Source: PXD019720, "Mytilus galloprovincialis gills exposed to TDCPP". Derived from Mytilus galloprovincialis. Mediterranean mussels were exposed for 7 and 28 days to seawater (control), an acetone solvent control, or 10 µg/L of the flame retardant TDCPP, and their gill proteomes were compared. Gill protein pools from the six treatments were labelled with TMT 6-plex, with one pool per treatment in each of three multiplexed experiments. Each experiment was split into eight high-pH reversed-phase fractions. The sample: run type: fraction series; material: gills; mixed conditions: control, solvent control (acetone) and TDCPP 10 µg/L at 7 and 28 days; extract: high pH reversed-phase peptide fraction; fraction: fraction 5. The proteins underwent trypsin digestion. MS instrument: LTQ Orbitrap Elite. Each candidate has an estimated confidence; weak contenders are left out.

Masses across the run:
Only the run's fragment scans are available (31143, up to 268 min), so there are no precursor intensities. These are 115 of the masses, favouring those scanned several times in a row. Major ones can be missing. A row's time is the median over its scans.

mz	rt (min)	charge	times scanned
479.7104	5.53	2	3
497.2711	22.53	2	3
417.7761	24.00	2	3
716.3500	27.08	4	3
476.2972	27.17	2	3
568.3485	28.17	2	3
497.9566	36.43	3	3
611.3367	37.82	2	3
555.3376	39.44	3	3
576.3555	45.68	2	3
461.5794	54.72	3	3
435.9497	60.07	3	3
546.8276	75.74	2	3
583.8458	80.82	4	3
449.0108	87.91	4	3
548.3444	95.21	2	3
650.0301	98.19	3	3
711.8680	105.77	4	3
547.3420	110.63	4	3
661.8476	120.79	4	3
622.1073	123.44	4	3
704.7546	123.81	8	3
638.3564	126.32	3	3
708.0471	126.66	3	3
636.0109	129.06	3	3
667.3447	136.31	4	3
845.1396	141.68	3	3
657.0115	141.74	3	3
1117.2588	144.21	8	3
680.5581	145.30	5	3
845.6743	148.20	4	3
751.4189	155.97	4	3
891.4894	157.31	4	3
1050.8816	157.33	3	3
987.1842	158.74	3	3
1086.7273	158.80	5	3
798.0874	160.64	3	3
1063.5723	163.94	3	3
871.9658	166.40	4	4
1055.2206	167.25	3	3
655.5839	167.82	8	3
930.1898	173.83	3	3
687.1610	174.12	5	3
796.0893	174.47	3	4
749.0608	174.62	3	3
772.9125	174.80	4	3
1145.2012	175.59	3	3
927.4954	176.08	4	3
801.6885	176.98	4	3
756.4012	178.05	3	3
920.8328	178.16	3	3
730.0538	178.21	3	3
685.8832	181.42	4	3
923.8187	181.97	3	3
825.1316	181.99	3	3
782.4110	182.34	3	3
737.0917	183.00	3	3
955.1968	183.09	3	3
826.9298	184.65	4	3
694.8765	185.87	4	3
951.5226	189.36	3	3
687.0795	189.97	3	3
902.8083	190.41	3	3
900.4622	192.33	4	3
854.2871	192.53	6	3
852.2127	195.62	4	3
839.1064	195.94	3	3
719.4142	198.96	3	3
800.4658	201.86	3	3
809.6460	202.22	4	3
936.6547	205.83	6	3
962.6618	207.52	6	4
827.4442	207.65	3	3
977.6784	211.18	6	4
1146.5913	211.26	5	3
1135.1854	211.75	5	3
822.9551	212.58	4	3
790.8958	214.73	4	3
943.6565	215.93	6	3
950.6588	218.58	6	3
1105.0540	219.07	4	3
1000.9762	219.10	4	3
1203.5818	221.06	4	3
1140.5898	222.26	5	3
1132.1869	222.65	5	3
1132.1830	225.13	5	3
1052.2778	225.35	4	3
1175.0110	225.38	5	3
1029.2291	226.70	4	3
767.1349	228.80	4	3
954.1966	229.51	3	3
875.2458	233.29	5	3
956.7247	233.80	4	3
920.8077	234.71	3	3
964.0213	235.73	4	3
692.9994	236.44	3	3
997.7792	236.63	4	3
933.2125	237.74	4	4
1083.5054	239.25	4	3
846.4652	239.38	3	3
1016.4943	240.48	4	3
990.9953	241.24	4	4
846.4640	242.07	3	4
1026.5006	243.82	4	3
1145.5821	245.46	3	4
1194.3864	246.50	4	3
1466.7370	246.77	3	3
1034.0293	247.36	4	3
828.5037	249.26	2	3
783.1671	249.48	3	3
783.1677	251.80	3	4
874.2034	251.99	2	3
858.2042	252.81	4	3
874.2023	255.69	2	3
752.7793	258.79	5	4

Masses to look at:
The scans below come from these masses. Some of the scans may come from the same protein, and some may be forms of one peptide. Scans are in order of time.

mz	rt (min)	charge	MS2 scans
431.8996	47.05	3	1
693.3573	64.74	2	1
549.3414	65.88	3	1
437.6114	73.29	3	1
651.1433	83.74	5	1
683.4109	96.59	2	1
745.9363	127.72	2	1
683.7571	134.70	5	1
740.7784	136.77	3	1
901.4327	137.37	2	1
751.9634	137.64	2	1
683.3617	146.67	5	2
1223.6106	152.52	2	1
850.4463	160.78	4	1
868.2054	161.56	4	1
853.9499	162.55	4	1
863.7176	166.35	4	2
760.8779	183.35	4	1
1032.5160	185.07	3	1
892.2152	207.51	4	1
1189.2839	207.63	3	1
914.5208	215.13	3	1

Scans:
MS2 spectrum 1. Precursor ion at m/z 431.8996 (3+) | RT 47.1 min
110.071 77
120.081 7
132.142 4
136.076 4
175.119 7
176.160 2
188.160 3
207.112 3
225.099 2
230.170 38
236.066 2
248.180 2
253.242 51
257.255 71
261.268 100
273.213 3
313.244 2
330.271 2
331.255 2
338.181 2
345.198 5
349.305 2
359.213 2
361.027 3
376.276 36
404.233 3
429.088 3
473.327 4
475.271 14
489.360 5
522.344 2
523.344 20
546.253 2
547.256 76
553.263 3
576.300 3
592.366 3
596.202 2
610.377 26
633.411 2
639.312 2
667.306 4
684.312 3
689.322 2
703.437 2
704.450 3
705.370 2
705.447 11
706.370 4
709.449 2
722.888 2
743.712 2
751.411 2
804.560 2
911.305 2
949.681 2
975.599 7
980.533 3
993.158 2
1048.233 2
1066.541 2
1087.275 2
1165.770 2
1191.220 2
Likeliest peptide: [TMT6plex]-DSDHSFK[TMT6plex] (probable, 90%)
Interpreted peaks: [(376.28, "y1 +K[TMT6plex]"), (523.34, "y2 +F"), (610.38, "y3 +S"), (345.20, "b1 +[TMT6plex]-D"), (547.26, "b3 +SD"), (684.31, "b4 +H"), (592.37, "y3-H2O"), (404.23, "a2"), (110.07, "imm. H"), (120.08, "imm. F"), (230.17, "whole tag")]

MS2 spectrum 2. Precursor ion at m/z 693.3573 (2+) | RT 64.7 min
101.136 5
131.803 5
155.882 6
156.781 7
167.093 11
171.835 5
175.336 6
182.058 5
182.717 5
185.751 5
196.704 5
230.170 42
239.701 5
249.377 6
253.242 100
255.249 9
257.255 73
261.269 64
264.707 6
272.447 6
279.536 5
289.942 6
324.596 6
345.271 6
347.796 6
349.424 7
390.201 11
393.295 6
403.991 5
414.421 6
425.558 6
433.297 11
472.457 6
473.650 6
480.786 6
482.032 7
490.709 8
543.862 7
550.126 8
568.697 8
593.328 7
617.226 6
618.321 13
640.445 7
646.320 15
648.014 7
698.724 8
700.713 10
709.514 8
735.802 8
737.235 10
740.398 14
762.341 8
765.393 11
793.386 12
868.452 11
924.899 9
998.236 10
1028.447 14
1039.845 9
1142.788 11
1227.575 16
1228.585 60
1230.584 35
Likeliest peptide: [TMT6plex]-C[Carbamidomethyl]QQFC[Carbamidomethyl]GK[TMT6plex] (probable, 90%)
Interpreted peaks: [(433.30, "y2 +GK[TMT6plex]"), (593.33, "y3 +C[Carbamidomethyl]"), (740.40, "y4 +F"), (868.45, "y5 +Q"), (390.20, "b1 +[TMT6plex]-C[Carbamidomethyl]"), (646.32, "b3 +QQ"), (793.39, "b4 +F"), (618.32, "a3"), (765.39, "a4"), (230.17, "whole tag")]

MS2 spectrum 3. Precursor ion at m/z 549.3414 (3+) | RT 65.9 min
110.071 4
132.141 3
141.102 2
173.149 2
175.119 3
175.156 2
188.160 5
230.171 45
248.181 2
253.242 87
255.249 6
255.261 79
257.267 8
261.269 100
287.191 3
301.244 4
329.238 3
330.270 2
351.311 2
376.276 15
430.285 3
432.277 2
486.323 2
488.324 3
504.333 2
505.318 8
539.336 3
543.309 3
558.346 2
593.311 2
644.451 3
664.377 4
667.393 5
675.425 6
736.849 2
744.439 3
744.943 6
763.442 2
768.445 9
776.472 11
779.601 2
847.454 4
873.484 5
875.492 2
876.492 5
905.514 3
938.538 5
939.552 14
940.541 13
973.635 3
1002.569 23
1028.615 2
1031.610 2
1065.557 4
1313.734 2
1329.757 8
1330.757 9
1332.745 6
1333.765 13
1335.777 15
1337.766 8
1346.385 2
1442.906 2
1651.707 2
Likeliest peptide: [TMT6plex]-GK[TMT6plex]PETGIEK[TMT6plex] (probable, 90%)
Interpreted peaks: [(376.28, "y1 +K[TMT6plex]"), (505.32, "y2 +E"), (675.43, "y4 +GI"), (776.47, "y5 +T"), (905.51, "y6 +E"), (1002.57, "y7 +P"), (287.19, "b1 +[TMT6plex]-G"), (644.45, "b2 +K[TMT6plex]"), (1028.62, "b6"), (230.17, "whole tag")]

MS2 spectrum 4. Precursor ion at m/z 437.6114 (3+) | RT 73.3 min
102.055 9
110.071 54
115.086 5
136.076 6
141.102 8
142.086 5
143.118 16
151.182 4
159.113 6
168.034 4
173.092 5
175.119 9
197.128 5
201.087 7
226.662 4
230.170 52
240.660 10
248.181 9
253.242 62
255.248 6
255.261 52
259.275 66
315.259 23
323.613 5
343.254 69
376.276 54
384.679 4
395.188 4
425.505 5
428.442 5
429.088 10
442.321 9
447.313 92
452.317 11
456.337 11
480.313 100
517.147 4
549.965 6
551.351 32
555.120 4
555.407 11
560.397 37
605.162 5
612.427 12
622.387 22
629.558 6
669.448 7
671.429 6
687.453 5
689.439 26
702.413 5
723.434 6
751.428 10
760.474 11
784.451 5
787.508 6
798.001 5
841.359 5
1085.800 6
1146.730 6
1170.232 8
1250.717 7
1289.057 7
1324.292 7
Likeliest peptide: [TMT6plex]-LHAAELAK[TMT6plex] (confident, 99%)
Interpreted peaks: [(376.28, "y1 +K[TMT6plex]"), (447.31, "y2 +A"), (560.40, "y3 +L"), (689.44, "y4 +E"), (760.47, "y5 +A"), (343.25, "b1 +[TMT6plex]-L"), (480.31, "b2 +H"), (240.66, "b2(2+)"), (551.35, "b3 +A"), (622.39, "b4 +A"), (751.43, "b5 +E"), (671.43, "y4-H2O"), (315.26, "a1"), (452.32, "a2"), (723.43, "a5"), (173.09, "int AE-CO"), (201.09, "int AE"), (102.06, "imm. E"), (110.07, "imm. H"), (230.17, "whole tag")]

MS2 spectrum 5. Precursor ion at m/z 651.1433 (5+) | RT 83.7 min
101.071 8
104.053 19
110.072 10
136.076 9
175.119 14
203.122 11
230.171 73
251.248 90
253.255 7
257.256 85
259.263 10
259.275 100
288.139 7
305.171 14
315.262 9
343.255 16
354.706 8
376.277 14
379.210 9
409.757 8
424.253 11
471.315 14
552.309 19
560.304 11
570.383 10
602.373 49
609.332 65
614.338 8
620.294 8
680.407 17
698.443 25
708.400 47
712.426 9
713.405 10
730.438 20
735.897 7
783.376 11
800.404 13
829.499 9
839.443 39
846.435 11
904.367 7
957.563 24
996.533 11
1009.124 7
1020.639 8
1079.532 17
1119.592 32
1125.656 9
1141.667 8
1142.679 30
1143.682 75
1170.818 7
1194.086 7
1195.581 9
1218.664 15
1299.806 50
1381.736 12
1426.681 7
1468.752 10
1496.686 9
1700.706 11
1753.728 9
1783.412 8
Likeliest peptide: [TMT6plex]-H[Carbamidomethyl]QGVMVGMGQK[TMT6plex]DSYVGDEAQSK[TMT6plex]R (probable, 90%)
Interpreted peaks: [(175.12, "y1 +R"), (409.76, "y5(2+)"), (1119.59, "y8 +GDE"), (560.30, "y8(2+)"), (1218.66, "y9 +V"), (1381.74, "y10 +Y"), (1468.75, "y11 +S"), (424.25, "b1 +[TMT6plex]-H[Carbamidomethyl]"), (552.31, "b2 +Q"), (609.33, "b3 +G"), (305.17, "b3(2+)"), (708.40, "b4 +V"), (354.71, "b4(2+)"), (839.44, "b5 +M"), (602.37, "y3-NH3"), (730.44, "y4-NH3"), (680.41, "a4"), (288.14, "int GVM"), (101.07, "imm. Q"), (104.05, "imm. M"), (110.07, "imm. H"), (136.08, "imm. Y"), (230.17, "whole tag")]

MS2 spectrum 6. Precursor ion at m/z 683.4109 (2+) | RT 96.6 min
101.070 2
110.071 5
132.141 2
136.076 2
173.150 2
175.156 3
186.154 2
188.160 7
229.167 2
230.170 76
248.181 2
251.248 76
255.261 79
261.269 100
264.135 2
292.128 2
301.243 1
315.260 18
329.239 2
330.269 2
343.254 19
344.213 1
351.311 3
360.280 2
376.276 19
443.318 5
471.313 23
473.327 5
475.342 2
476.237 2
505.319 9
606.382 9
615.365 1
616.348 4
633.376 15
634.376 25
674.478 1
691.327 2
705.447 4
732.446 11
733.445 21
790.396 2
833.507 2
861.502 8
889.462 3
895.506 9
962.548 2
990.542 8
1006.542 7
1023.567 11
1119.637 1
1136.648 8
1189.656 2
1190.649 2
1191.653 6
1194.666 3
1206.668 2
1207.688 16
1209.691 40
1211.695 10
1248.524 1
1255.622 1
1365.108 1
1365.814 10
Likeliest peptide: [TMT6plex]-LQYVQEK[TMT6plex] (confident, 99%)
Interpreted peaks: [(376.28, "y1 +K[TMT6plex]"), (505.32, "y2 +E"), (633.38, "y3 +Q"), (732.45, "y4 +V"), (895.51, "y5 +Y"), (1023.57, "y6 +Q"), (343.25, "b1 +[TMT6plex]-L"), (471.31, "b2 +Q"), (634.38, "b3 +Y"), (733.45, "b4 +V"), (861.50, "b5 +Q"), (990.54, "b6 +E"), (615.37, "y3-H2O"), (616.35, "y3-NH3"), (1006.54, "y6-NH3"), (315.26, "a1"), (443.32, "a2"), (606.38, "a3"), (705.45, "a4"), (833.51, "a5"), (962.55, "a6"), (1365.81, "p"), (101.07, "imm. Q"), (136.08, "imm. Y"), (230.17, "whole tag")]

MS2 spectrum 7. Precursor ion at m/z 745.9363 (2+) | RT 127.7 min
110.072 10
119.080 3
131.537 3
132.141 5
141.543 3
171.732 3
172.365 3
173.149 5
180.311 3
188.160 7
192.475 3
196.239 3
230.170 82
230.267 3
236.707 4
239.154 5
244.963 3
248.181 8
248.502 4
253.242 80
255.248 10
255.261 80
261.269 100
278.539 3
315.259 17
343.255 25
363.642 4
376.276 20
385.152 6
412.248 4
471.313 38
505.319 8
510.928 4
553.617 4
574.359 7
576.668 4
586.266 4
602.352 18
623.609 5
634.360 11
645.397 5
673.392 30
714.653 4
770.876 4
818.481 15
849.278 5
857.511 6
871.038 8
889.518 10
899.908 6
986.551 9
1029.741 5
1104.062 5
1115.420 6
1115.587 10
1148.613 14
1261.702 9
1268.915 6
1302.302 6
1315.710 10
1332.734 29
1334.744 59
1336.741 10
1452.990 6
Likeliest peptide: [TMT6plex]-LQMAALEEK[TMT6plex] (confident, 99%)
Interpreted peaks: [(376.28, "y1 +K[TMT6plex]"), (505.32, "y2 +E"), (634.36, "y3 +E"), (818.48, "y5 +AL"), (889.52, "y6 +A"), (1148.61, "y8 +QM"), (343.26, "b1 +[TMT6plex]-L"), (471.31, "b2 +Q"), (602.35, "b3 +M"), (673.39, "b4 +A"), (857.51, "b6 +AL"), (986.55, "b7 +E"), (1115.59, "b8 +E"), (315.26, "a1"), (574.36, "a3"), (645.40, "a4"), (230.17, "whole tag")]

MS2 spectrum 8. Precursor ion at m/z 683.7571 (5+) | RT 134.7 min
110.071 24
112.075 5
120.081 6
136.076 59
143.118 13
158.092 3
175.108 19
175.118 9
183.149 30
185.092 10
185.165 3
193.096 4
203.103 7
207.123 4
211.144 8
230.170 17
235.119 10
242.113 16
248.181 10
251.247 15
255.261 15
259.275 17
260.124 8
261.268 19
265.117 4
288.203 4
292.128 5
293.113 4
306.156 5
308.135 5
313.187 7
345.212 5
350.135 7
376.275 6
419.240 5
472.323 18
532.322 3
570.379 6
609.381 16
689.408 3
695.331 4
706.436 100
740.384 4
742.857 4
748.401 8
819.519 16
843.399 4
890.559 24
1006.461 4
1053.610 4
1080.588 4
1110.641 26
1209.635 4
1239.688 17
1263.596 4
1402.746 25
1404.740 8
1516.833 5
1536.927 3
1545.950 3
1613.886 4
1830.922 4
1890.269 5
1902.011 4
Likeliest peptide: [TMT6plex]-TTGIVM[Oxidation]DSGDGVSHTVPIYEGYALPHAILR (probable, 90%)
Interpreted peaks: [(175.12, "y1 +R"), (288.20, "y2 +L"), (472.32, "y4 +AI"), (609.38, "y5 +H"), (706.44, "y6 +P"), (819.52, "y7 +L"), (890.56, "y8 +A"), (1053.61, "y9 +Y"), (1110.64, "y10 +G"), (1239.69, "y11 +E"), (1402.75, "y12 +Y"), (158.09, "y1-NH3"), (689.41, "y6-NH3"), (345.21, "y6-NH3(2+)"), (843.40, "b15-H2O(2+)"), (183.15, "int PI-CO"), (207.12, "int PH-CO"), (211.14, "int PI"), (235.12, "int PH"), (265.12, "int YE-CO"), (292.13, "int GYA"), (293.11, "int YE"), (306.16, "int PHA"), (350.14, "int YEG"), (419.24, "int ALPH"), (532.32, "int PHAIL"), (110.07, "imm. H"), (136.08, "imm. Y"), (230.17, "whole tag")]

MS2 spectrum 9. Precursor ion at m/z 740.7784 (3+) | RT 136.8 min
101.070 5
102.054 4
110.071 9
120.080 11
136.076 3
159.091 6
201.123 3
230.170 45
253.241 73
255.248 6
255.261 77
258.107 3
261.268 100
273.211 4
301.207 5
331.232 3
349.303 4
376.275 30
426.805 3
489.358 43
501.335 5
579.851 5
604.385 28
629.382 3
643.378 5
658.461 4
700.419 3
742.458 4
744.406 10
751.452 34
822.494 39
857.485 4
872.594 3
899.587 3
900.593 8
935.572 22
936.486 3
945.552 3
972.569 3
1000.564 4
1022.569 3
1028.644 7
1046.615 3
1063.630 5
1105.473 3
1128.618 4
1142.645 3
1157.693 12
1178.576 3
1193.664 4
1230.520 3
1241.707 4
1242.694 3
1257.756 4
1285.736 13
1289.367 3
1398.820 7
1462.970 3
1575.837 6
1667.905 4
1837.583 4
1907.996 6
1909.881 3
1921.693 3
Likeliest peptide: [TMT6plex]-AK[TMT6plex]LEQEQLAFDLK[TMT6plex] (confident, 99%)
Interpreted peaks: [(376.28, "y1 +K[TMT6plex]"), (489.36, "y2 +L"), (604.39, "y3 +D"), (751.45, "y4 +F"), (822.49, "y5 +A"), (935.57, "y6 +L"), (1063.63, "y7 +Q"), (301.21, "b1 +[TMT6plex]-A"), (658.46, "b2 +K[TMT6plex]"), (900.59, "b4 +LE"), (1028.64, "b5 +Q"), (1157.69, "b6 +E"), (1285.74, "b7 +Q"), (643.38, "b7(2+)"), (1398.82, "b8 +L"), (1046.62, "y7-NH3"), (857.49, "b11-H2O(2+)"), (273.21, "a1"), (872.59, "a4"), (1257.76, "a7"), (101.07, "imm. Q"), (102.05, "imm. E"), (120.08, "imm. F"), (230.17, "whole tag")]

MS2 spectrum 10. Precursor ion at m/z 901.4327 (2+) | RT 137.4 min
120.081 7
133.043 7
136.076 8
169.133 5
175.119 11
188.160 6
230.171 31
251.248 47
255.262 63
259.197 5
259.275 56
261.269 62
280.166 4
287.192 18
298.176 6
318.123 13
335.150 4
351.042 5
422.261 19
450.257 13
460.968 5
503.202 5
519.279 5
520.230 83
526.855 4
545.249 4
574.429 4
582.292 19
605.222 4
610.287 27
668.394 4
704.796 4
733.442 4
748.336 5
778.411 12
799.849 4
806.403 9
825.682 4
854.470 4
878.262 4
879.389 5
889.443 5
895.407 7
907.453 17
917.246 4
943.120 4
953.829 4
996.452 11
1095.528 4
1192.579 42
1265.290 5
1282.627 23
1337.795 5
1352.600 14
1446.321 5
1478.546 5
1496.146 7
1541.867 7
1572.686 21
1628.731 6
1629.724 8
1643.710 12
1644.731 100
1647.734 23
Likeliest peptide: [TMT6plex]-GYC[Carbamidomethyl]PVTFLDGQC[Carbamidomethyl]R (confident, 99%)
Interpreted peaks: [(175.12, "y1 +R"), (335.15, "y2 +C[Carbamidomethyl]"), (520.23, "y4 +GQ"), (748.34, "y6 +LD"), (895.41, "y7 +F"), (996.45, "y8 +T"), (1095.53, "y9 +V"), (1192.58, "y10 +P"), (1352.60, "y11 +C[Carbamidomethyl]"), (287.19, "b1 +[TMT6plex]-G"), (450.26, "b2 +Y"), (610.29, "b3 +C[Carbamidomethyl]"), (806.40, "b5 +PV"), (907.45, "b6 +T"), (1282.63, "b9 +FLD"), (318.12, "y2-NH3"), (503.20, "y4-NH3"), (889.44, "b6-H2O"), (259.20, "a1"), (422.26, "a2"), (582.29, "a3"), (778.41, "a5"), (280.17, "int PVT-H2O"), (298.18, "int PVT"), (120.08, "imm. F"), (133.04, "imm. C(cam)"), (136.08, "imm. Y"), (230.17, "whole tag")]

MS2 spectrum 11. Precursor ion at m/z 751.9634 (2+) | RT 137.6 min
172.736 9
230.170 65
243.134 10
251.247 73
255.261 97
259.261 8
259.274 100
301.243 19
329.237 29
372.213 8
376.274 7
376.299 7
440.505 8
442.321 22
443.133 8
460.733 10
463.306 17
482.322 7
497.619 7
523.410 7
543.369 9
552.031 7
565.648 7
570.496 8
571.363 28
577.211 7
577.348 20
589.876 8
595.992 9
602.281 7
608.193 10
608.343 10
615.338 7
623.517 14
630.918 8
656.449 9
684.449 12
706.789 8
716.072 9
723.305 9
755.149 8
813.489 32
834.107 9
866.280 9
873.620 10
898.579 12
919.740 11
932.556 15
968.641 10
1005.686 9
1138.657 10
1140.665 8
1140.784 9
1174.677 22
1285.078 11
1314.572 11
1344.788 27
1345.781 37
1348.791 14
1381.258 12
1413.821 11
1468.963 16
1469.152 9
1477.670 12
Likeliest peptide: [TMT6plex]-VIELEINSK[TMT6plex] (confident, 99%)
Interpreted peaks: [(376.27, "y1 +K[TMT6plex]"), (463.31, "y2 +S"), (577.35, "y3 +N"), (932.56, "y6 +LEI"), (1174.68, "y8 +IE"), (329.24, "b1 +[TMT6plex]-V"), (442.32, "b2 +I"), (571.36, "b3 +E"), (684.45, "b4 +L"), (813.49, "b5 +E"), (301.24, "a1"), (543.37, "a3"), (656.45, "a4"), (230.17, "whole tag")]

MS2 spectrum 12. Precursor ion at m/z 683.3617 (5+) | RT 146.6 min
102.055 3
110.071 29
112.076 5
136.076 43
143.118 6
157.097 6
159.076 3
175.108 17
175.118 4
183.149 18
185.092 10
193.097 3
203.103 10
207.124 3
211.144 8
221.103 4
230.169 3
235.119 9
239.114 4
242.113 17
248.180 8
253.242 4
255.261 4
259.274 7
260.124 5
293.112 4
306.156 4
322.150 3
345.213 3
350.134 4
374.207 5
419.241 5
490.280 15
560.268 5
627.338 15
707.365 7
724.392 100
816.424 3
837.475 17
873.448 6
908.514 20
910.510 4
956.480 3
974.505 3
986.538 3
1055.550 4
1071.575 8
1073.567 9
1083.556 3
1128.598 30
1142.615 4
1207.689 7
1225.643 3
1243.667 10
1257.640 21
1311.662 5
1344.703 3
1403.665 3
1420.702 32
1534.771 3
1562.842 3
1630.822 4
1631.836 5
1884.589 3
Likeliest peptide: [TMT6plex]-TTGIVLDSGDGVTHTVPIYEGYALPHAIMR (probable, 90%)
Interpreted peaks: [(175.12, "y1 +R"), (306.16, "y2 +M"), (419.24, "y3 +I"), (490.28, "y4 +A"), (627.34, "y5 +H"), (724.39, "y6 +P"), (837.48, "y7 +L"), (908.51, "y8 +A"), (1071.58, "y9 +Y"), (1128.60, "y10 +G"), (1257.64, "y11 +E"), (1420.70, "y12 +Y"), (707.37, "y6-NH3"), (1403.67, "y12-NH3"), (157.10, "int GV"), (159.08, "int TG"), (183.15, "int PI-CO"), (207.12, "int PH-CO"), (211.14, "int PI"), (221.10, "int TH-H2O"), (235.12, "int PH"), (239.11, "int TH"), (293.11, "int YE"), (350.13, "int YEG"), (374.21, "int PIY"), (560.27, "int PIYEG"), (102.06, "imm. E"), (110.07, "imm. H"), (136.08, "imm. Y"), (230.17, "whole tag")]

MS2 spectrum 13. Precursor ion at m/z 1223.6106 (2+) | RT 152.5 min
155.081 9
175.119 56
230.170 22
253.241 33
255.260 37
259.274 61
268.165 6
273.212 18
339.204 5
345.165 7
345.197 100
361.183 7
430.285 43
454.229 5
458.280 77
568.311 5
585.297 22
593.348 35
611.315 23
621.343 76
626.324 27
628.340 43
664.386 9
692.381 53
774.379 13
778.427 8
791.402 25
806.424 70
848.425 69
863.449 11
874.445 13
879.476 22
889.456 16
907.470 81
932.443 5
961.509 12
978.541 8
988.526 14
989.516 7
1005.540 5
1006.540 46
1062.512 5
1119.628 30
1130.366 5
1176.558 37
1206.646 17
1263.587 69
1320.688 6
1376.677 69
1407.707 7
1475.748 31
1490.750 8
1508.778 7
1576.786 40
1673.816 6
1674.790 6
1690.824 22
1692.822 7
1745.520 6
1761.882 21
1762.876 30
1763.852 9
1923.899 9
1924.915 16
Likeliest peptide: [TMT6plex]-DLYANTVLSGGSTM[Oxidation]YPGIADR (confident, 99%)
Interpreted peaks: [(175.12, "y1 +R"), (361.18, "y3 +AD"), (628.34, "y6 +PGI"), (791.40, "y7 +Y"), (345.20, "b1 +[TMT6plex]-D"), (458.28, "b2 +L"), (621.34, "b3 +Y"), (692.38, "b4 +A"), (806.42, "b5 +N"), (907.47, "b6 +T"), (1006.54, "b7 +V"), (1119.63, "b8 +L"), (1206.65, "b9 +S"), (1320.69, "b11 +GG"), (1508.78, "b13 +ST"), (611.32, "y6-NH3"), (774.38, "y7-NH3"), (874.45, "y8-CH4SO"), (1176.56, "y12-CH4SO"), (1263.59, "y13-CH4SO"), (1376.68, "y14-CH4SO"), (1475.75, "y15-CH4SO"), (1576.79, "y16-CH4SO"), (1761.88, "y18-CH4SO"), (889.46, "b6-H2O"), (988.53, "b7-H2O"), (989.52, "b7-NH3"), (430.29, "a2"), (593.35, "a3"), (664.39, "a4"), (778.43, "a5"), (879.48, "a6"), (978.54, "a7"), (155.08, "int PG"), (268.17, "int PGI"), (339.20, "int PGIA"), (454.23, "int PGIAD"), (230.17, "whole tag"), (1762.88, "y18-CH4SO M+1")]

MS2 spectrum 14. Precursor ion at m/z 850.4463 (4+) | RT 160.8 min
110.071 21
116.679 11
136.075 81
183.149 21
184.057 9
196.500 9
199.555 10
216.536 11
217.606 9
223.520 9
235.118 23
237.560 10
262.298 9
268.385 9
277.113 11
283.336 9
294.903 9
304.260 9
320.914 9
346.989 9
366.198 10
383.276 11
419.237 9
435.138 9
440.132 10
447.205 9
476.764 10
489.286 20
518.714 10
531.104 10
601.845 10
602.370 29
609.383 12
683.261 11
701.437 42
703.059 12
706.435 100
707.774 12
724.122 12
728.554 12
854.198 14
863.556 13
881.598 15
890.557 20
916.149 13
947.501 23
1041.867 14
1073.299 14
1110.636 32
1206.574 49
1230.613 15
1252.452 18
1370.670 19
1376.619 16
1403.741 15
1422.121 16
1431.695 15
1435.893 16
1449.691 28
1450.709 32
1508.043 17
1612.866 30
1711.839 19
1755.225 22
Compared with scan 8, the neutral mass is about 15.99 Da lighter. Recurring here: that scan's y5, y6, y8 and y10.
Likeliest peptide: [TMT6plex]-TTGIVMDSGDGVSHTVPIYEGYALPHAILR (probable, 90%)
Interpreted peaks: [(609.38, "y5"), (706.44, "y6 +P"), (890.56, "y8 +AL"), (1110.64, "y10 +GY"), (1612.87, "y14"), (489.29, "b3 +[TMT6plex]-TTG"), (602.37, "b4 +I"), (701.44, "b5 +V"), (947.50, "b7 +MD"), (1206.57, "b10 +SGD"), (1449.69, "b13 +GVS"), (383.28, "y3-H2O"), (1431.70, "b13-H2O"), (235.12, "int PH"), (419.24, "int ALPH"), (110.07, "imm. H"), (136.08, "imm. Y")]

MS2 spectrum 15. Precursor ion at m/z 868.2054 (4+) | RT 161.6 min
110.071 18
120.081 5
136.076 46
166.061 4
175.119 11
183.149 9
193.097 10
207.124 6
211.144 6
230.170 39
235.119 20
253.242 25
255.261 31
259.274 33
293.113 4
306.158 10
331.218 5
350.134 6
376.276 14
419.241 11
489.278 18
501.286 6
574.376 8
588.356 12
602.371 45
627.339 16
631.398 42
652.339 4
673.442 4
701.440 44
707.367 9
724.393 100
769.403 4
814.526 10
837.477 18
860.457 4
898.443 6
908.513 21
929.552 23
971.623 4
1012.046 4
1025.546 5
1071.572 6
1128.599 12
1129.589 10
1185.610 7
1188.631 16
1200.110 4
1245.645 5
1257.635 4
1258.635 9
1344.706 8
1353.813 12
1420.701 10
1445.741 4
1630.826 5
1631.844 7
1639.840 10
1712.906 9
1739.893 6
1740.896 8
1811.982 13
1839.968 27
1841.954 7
Against scan 12, this peptide measures about 57.02 Da heavier. Shared peaks include that scan's y5, y6, y7, y8, y9, y10, y11 and y12.
Likeliest peptide: [TMT6plex]-TTGIVLDSGDGVTH[Carbamidomethyl]TVPIYEGYALPHAIMR (likely, 70%)
Interpreted peaks: [(175.12, "y1 +R"), (306.16, "y2 +M"), (419.24, "y3 +I"), (627.34, "y5 +HA"), (724.39, "y6 +P"), (837.48, "y7 +L"), (908.51, "y8 +A"), (1071.57, "y9 +Y"), (1128.60, "y10 +G"), (1257.64, "y11 +E"), (1420.70, "y12 +Y"), (1630.83, "y14 +PI"), (331.22, "b1 +[TMT6plex]-T"), (489.28, "b3 +TG"), (602.37, "b4 +I"), (701.44, "b5 +V"), (814.53, "b6 +L"), (929.55, "b7 +D"), (1188.63, "b10 +SGD"), (1245.65, "b11 +G"), (1344.71, "b12 +V"), (1639.84, "b14 +TH[Carbamidomethyl]"), (1740.90, "b15 +T"), (1839.97, "b16 +V"), (1025.55, "b18(2+) +PI"), (1200.11, "b21(2+) +YEG"), (707.37, "y6-NH3"), (1712.91, "y15-NH3"), (574.38, "a4"), (673.44, "a5"), (183.15, "int PI-CO"), (207.12, "int PH-CO"), (211.14, "int PI"), (235.12, "int PH"), (293.11, "int YE"), (350.13, "int YEG"), (110.07, "imm. H"), (136.08, "imm. Y"), (230.17, "whole tag")]

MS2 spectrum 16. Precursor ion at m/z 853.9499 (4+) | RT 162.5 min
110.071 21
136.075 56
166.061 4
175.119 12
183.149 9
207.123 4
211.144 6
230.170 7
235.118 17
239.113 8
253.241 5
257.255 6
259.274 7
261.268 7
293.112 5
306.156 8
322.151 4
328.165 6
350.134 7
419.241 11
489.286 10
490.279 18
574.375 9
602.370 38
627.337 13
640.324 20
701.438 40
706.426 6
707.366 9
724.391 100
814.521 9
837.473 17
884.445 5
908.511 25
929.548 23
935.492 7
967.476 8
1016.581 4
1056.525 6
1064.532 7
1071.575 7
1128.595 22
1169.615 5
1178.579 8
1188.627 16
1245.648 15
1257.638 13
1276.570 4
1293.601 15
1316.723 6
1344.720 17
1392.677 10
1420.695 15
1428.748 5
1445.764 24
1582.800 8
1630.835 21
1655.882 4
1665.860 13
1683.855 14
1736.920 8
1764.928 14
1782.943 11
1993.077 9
Same neutral mass as scan 12, at another charge, but 16 min later. Shared peaks include scan 12's y5, y6, y7, y8, y9, y10, y11 and y12.
Likeliest peptide: [TMT6plex]-TTGIVLDSGDGVTHTVPIYEGYALPHAIMR (confident, 99%)
Interpreted peaks: [(175.12, "y1 +R"), (306.16, "y2 +M"), (419.24, "y3 +I"), (490.28, "y4 +A"), (627.34, "y5 +H"), (724.39, "y6 +P"), (837.47, "y7 +L"), (908.51, "y8 +A"), (1071.58, "y9 +Y"), (1128.60, "y10 +G"), (1257.64, "y11 +E"), (1420.70, "y12 +Y"), (1630.84, "y14 +PI"), (489.29, "b3 +[TMT6plex]-TTG"), (602.37, "b4 +I"), (701.44, "b5 +V"), (814.52, "b6 +L"), (929.55, "b7 +D"), (1016.58, "b8 +S"), (1188.63, "b10 +GD"), (1245.65, "b11 +G"), (1344.72, "b12 +V"), (1445.76, "b13 +T"), (1683.86, "b15 +HT"), (1782.94, "b16 +V"), (1993.08, "b18 +PI"), (707.37, "y6-NH3"), (1665.86, "b15-H2O"), (1764.93, "b16-H2O"), (574.38, "a4"), (1316.72, "a12"), (1655.88, "a15"), (183.15, "int PI-CO"), (207.12, "int PH-CO"), (211.14, "int PI"), (235.12, "int PH"), (239.11, "int TH"), (293.11, "int YE"), (350.13, "int YEG"), (110.07, "imm. H"), (136.08, "imm. Y"), (230.17, "whole tag")]

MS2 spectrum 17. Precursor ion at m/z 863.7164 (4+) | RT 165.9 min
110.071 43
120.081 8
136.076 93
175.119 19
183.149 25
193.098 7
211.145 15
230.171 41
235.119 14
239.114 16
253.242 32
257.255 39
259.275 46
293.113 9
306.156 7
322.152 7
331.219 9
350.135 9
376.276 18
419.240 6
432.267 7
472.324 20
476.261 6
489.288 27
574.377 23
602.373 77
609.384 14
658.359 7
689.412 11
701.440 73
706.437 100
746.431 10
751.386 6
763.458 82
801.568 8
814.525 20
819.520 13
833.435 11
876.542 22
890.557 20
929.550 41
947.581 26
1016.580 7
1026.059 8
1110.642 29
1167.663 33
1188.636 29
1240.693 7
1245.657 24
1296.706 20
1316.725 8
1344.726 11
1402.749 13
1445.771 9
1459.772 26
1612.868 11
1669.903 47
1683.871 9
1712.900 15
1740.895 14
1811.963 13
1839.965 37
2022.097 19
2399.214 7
Likeliest peptide: no confident match

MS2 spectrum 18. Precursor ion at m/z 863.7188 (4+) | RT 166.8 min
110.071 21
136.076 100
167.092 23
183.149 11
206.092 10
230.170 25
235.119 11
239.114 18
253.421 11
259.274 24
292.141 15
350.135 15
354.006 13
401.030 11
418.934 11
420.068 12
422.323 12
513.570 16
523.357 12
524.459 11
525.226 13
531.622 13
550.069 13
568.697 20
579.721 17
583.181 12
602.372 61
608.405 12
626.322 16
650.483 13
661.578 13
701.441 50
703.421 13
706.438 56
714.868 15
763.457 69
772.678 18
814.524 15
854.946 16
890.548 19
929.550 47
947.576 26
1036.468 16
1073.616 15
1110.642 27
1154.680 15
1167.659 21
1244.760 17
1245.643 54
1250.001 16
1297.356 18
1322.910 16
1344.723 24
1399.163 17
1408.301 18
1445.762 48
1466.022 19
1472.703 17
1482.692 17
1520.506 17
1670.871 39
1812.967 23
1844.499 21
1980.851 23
Likeliest peptide: [TMT6plex]-TTGIVLDSGDGVTHTVPIYEGYALPH[Carbamidomethyl]AILR (unlikely, 35%)
Interpreted peaks: [(763.46, "y6"), (947.58, "y8 +AL"), (1110.64, "y9 +Y"), (1167.66, "y10 +G"), (602.37, "b4"), (701.44, "b5 +V"), (814.52, "b6 +L"), (929.55, "b7 +D"), (1073.62, "b9 +SG"), (1245.64, "b11 +DG"), (1344.72, "b12 +V"), (1445.76, "b13 +T"), (239.11, "int TH"), (292.14, "int PH[Carbamidomethyl]"), (350.14, "int YEG"), (110.07, "imm. H"), (136.08, "imm. Y"), (230.17, "whole tag")]

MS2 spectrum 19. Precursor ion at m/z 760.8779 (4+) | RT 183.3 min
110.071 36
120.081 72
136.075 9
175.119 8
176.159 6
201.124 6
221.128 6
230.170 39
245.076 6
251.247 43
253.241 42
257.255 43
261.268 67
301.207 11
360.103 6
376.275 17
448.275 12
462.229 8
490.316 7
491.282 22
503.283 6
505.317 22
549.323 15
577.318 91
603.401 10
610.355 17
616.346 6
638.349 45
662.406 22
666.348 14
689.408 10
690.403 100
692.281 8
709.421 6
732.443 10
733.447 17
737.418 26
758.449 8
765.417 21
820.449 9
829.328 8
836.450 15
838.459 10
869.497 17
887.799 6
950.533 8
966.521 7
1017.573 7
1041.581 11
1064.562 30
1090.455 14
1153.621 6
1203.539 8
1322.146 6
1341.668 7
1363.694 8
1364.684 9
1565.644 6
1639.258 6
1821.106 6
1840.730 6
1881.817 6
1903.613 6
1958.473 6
Likeliest peptide: [TMT6plex]-LC[Carbamidomethyl]YVALDFEQEM[Oxidation]STAASSSSLEK[TMT6plex] (probable, 90%)
Interpreted peaks: [(376.28, "y1 +K[TMT6plex]"), (505.32, "y2 +E"), (966.52, "y7"), (503.28, "b2 +[TMT6plex]-LC[Carbamidomethyl]"), (666.35, "b3 +Y"), (765.42, "b4 +V"), (836.45, "b5 +A"), (1064.56, "b7 +LD"), (638.35, "a3"), (737.42, "a4"), (120.08, "imm. F"), (136.08, "imm. Y"), (230.17, "whole tag")]

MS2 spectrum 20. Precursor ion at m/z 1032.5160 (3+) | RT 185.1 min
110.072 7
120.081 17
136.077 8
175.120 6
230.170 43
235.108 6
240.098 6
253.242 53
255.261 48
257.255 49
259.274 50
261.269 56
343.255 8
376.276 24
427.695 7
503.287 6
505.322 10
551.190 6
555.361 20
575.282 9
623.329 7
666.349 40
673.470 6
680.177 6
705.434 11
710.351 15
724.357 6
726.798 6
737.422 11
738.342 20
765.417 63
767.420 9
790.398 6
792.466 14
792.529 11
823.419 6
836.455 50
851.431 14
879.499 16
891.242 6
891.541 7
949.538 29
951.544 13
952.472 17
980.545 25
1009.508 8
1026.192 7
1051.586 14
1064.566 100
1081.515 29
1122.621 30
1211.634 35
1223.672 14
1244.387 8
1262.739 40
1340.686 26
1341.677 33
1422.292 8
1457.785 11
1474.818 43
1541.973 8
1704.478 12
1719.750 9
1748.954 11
Likeliest peptide: [TMT6plex]-LC[Carbamidomethyl]YVALDFEQEM[Oxidation]QTAATSSSLEK[TMT6plex] (confident, 99%)
Interpreted peaks: [(376.28, "y1 +K[TMT6plex]"), (505.32, "y2 +E"), (705.43, "y4 +SL"), (792.47, "y5 +S"), (879.50, "y6 +S"), (980.55, "y7 +T"), (1051.59, "y8 +A"), (1122.62, "y9 +A"), (1223.67, "y10 +T"), (343.26, "b1 +[TMT6plex]-L"), (503.29, "b2 +C[Carbamidomethyl]"), (666.35, "b3 +Y"), (765.42, "b4 +V"), (836.46, "b5 +A"), (949.54, "b6 +L"), (1064.57, "b7 +D"), (1211.63, "b8 +F"), (1340.69, "b9 +E"), (737.42, "a4"), (120.08, "imm. F"), (136.08, "imm. Y"), (230.17, "whole tag"), (1341.68, "b9 M+1")]

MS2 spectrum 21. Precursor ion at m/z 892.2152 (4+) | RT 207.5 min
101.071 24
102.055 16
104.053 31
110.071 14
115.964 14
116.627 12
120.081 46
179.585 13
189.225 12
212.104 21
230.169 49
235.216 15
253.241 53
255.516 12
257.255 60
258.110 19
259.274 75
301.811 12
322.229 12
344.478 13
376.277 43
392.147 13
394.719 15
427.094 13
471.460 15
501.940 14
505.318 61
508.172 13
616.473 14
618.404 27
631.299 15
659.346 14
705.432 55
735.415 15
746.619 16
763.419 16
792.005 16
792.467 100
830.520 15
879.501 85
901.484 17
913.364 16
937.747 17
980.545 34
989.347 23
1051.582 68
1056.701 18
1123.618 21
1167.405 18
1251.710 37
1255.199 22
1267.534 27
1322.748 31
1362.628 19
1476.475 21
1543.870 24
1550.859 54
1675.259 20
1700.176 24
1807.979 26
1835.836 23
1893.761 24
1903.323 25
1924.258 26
Relative to scan 20, this peptide measures about 470.31 Da heavier. Recurring here: that scan's y1, y2, y4, y5, y6, y7 and y8.
Likeliest peptide: [TMT6plex]-EK[TMT6plex]LC[Carbamidomethyl]YVALDFEQEMQTAATSSSLEK[TMT6plex] (probable, 90%)
Interpreted peaks: [(376.28, "y1 +K[TMT6plex]"), (505.32, "y2 +E"), (618.40, "y3 +L"), (705.43, "y4 +S"), (792.47, "y5 +S"), (879.50, "y6 +S"), (980.55, "y7 +T"), (1051.58, "y8 +A"), (1251.71, "b6"), (1322.75, "b7 +A"), (1550.86, "b9 +LD"), (392.15, "int DFE"), (101.07, "imm. Q"), (102.06, "imm. E"), (104.05, "imm. M"), (120.08, "imm. F"), (230.17, "whole tag")]

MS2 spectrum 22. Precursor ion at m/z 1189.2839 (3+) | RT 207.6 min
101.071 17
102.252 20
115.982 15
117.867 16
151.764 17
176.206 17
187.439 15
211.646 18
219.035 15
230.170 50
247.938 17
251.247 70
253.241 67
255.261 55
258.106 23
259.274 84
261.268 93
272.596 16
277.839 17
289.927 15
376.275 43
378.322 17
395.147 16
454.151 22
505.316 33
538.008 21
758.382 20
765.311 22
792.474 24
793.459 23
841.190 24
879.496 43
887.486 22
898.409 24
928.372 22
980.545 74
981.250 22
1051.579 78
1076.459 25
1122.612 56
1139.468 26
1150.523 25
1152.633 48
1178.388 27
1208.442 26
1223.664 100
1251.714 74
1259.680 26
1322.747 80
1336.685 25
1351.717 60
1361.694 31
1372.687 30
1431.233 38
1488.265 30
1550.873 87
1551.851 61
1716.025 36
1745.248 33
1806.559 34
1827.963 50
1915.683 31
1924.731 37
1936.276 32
The same neutral mass as scan 21, in a different charge state and at about the same time. Recurring here: scan 21's b7, b9, y1, y2, y5, y6, y7 and y8.
Likeliest peptide: [TMT6plex]-EK[TMT6plex]LC[Carbamidomethyl]YVALDFEQEMQTAATSSSLEK[TMT6plex] (confident, 99%)
Interpreted peaks: [(376.28, "y1 +K[TMT6plex]"), (505.32, "y2 +E"), (792.47, "y5 +SSL"), (879.50, "y6 +S"), (980.55, "y7 +T"), (1051.58, "y8 +A"), (1122.61, "y9 +A"), (1223.66, "y10 +T"), (1351.72, "y11 +Q"), (1152.63, "b5"), (1251.71, "b6 +V"), (1322.75, "b7 +A"), (1550.87, "b9 +LD"), (101.07, "imm. Q"), (230.17, "whole tag")]

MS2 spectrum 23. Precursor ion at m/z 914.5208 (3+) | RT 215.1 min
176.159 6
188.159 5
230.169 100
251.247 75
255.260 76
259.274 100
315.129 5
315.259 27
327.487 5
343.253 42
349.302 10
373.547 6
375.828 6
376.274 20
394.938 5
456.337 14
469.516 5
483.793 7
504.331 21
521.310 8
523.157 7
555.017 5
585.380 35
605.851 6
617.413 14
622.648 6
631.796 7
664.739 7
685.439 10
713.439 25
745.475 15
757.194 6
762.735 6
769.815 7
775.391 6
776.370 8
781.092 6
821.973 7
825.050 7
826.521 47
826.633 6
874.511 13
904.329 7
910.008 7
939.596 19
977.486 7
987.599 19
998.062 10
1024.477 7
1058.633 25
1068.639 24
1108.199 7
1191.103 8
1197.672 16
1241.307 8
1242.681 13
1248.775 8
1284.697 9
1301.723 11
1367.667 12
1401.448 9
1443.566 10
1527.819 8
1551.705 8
Likeliest peptide: [TMT6plex]-ILEQLLEESRNEALEQLQK[TMT6plex] (confident, 99%)
Interpreted peaks: [(376.27, "y1 +K[TMT6plex]"), (504.33, "y2 +Q"), (617.41, "y3 +L"), (745.48, "y4 +Q"), (874.51, "y5 +E"), (987.60, "y6 +L"), (1058.63, "y7 +A"), (1301.72, "y9 +NE"), (762.74, "y17(3+)"), (343.25, "b1 +[TMT6plex]-I"), (456.34, "b2 +L"), (585.38, "b3 +E"), (713.44, "b4 +Q"), (826.52, "b5 +L"), (939.60, "b6 +L"), (1068.64, "b7 +E"), (1197.67, "b8 +E"), (521.31, "y7-NH3(2+)"), (1284.70, "y9-NH3"), (1527.82, "y11-NH3"), (315.26, "a1"), (685.44, "a4"), (315.13, "int NEA"), (230.17, "whole tag")]

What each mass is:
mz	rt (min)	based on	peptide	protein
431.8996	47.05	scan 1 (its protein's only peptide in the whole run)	[TMT6plex]-DSDHSFK[TMT6plex]	Lipocalin/cytosolic fatty-acid binding domain-containing protein (A0A8B6F9U2) (rests on one peptide)
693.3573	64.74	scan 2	[TMT6plex]-C[Carbamidomethyl]QQFC[Carbamidomethyl]GK[TMT6plex]	Uncharacterized protein (A0A8B6EXX5)
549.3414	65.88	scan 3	[TMT6plex]-GK[TMT6plex]PETGIEK[TMT6plex]	Uncharacterized protein (A0A8B6EXX5)
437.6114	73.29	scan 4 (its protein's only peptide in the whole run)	[TMT6plex]-LHAAELAK[TMT6plex]	Zinc finger protein DZIP1 (A0A8B6BPY5) (rests on one peptide)
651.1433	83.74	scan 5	[TMT6plex]-H[Carbamidomethyl]QGVMVGMGQK[TMT6plex]DSYVGDEAQSK[TMT6plex]R	Actin (A0A8B6GYR0)
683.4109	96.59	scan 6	[TMT6plex]-LQYVQEK[TMT6plex]	Cilia- and flagella-associated protein 53 (A0A8B6BL13)
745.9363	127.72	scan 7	[TMT6plex]-LQMAALEEK[TMT6plex]	Cilia- and flagella-associated protein 53 (A0A8B6BL13)
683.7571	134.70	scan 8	[TMT6plex]-TTGIVM[Oxidation]DSGDGVSHTVPIYEGYALPHAILR	a variant or close relative of Actin (A0A8B6GYR0)
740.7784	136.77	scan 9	[TMT6plex]-AK[TMT6plex]LEQEQLAFDLK[TMT6plex]	Cilia- and flagella-associated protein 53 (A0A8B6BL13)
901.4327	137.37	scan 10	[TMT6plex]-GYC[Carbamidomethyl]PVTFLDGQC[Carbamidomethyl]R	Adenylate/nucleoside-diphosphate kinase (A0A8B6FU46)
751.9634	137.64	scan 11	[TMT6plex]-VIELEINSK[TMT6plex]	Adenylate/nucleoside-diphosphate kinase (A0A8B6FU46)
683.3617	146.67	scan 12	[TMT6plex]-TTGIVLDSGDGVTHTVPIYEGYALPHAIMR	a variant or close relative of Actin (A0A8B6GYR0)
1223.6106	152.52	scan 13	[TMT6plex]-DLYANTVLSGGSTM[Oxidation]YPGIADR	Actin (A0A8B6GYR0)
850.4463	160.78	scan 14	[TMT6plex]-TTGIVMDSGDGVSHTVPIYEGYALPHAILR	a variant or close relative of Actin (A0A8B6GYR0)
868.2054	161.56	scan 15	[TMT6plex]-TTGIVLDSGDGVTH[Carbamidomethyl]TVPIYEGYALPHAIMR (uncertain)	a variant or close relative of Actin (A0A8B6GYR0), if the peptide is right
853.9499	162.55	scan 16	[TMT6plex]-TTGIVLDSGDGVTHTVPIYEGYALPHAIMR	a variant or close relative of Actin (A0A8B6GYR0)
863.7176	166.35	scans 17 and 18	[TMT6plex]-TTGIVLDSGDGVTHTVPIYEGYALPH[Carbamidomethyl]AILR (only a guess)	a variant or close relative of Actin (A0A8B6GYR0), if the peptide is right
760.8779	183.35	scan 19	[TMT6plex]-LC[Carbamidomethyl]YVALDFEQEM[Oxidation]STAASSSSLEK[TMT6plex]	Actin (A0A8B6GYR0)
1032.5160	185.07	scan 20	[TMT6plex]-LC[Carbamidomethyl]YVALDFEQEM[Oxidation]QTAATSSSLEK[TMT6plex]	a variant or close relative of Actin (A0A8B6GYR0)
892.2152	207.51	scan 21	[TMT6plex]-EK[TMT6plex]LC[Carbamidomethyl]YVALDFEQEMQTAATSSSLEK[TMT6plex]	a variant or close relative of Actin (A0A8B6GYR0)
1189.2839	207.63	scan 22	[TMT6plex]-EK[TMT6plex]LC[Carbamidomethyl]YVALDFEQEMQTAATSSSLEK[TMT6plex]	a variant or close relative of Actin (A0A8B6GYR0)
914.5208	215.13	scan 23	[TMT6plex]-ILEQLLEESRNEALEQLQK[TMT6plex]	Cilia- and flagella-associated protein 53 (A0A8B6BL13)

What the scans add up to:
- Scans 2 and 3: 2 peptides of Uncharacterized protein (MGAL_10B059456, A0A8B6EXX5). These scans cover residues 336-342 and 1327-1335 of its 1461 residues.
- Scans 5, 8, 12, 13, 14, 16, 19, 20, 21 and 22: 7 peptides of Actin (MGAL_10B092169A, A0A8B6GYR0) or of its close relatives. Scans 15 and 18 may belong here too.
- Scans 6, 7, 9 and 23: 4 peptides of Cilia- and flagella-associated protein 53 (MGAL_10B045798, A0A8B6BL13). These scans cover residues 290-296, 380-388 and 444-475 of its 657 residues.
- Scans 10 and 11: 2 peptides of Adenylate/nucleoside-diphosphate kinase (MGAL_10B006334, A0A8B6FU46). These scans cover residues 981-989 and 1185-1197 of its 1372 residues.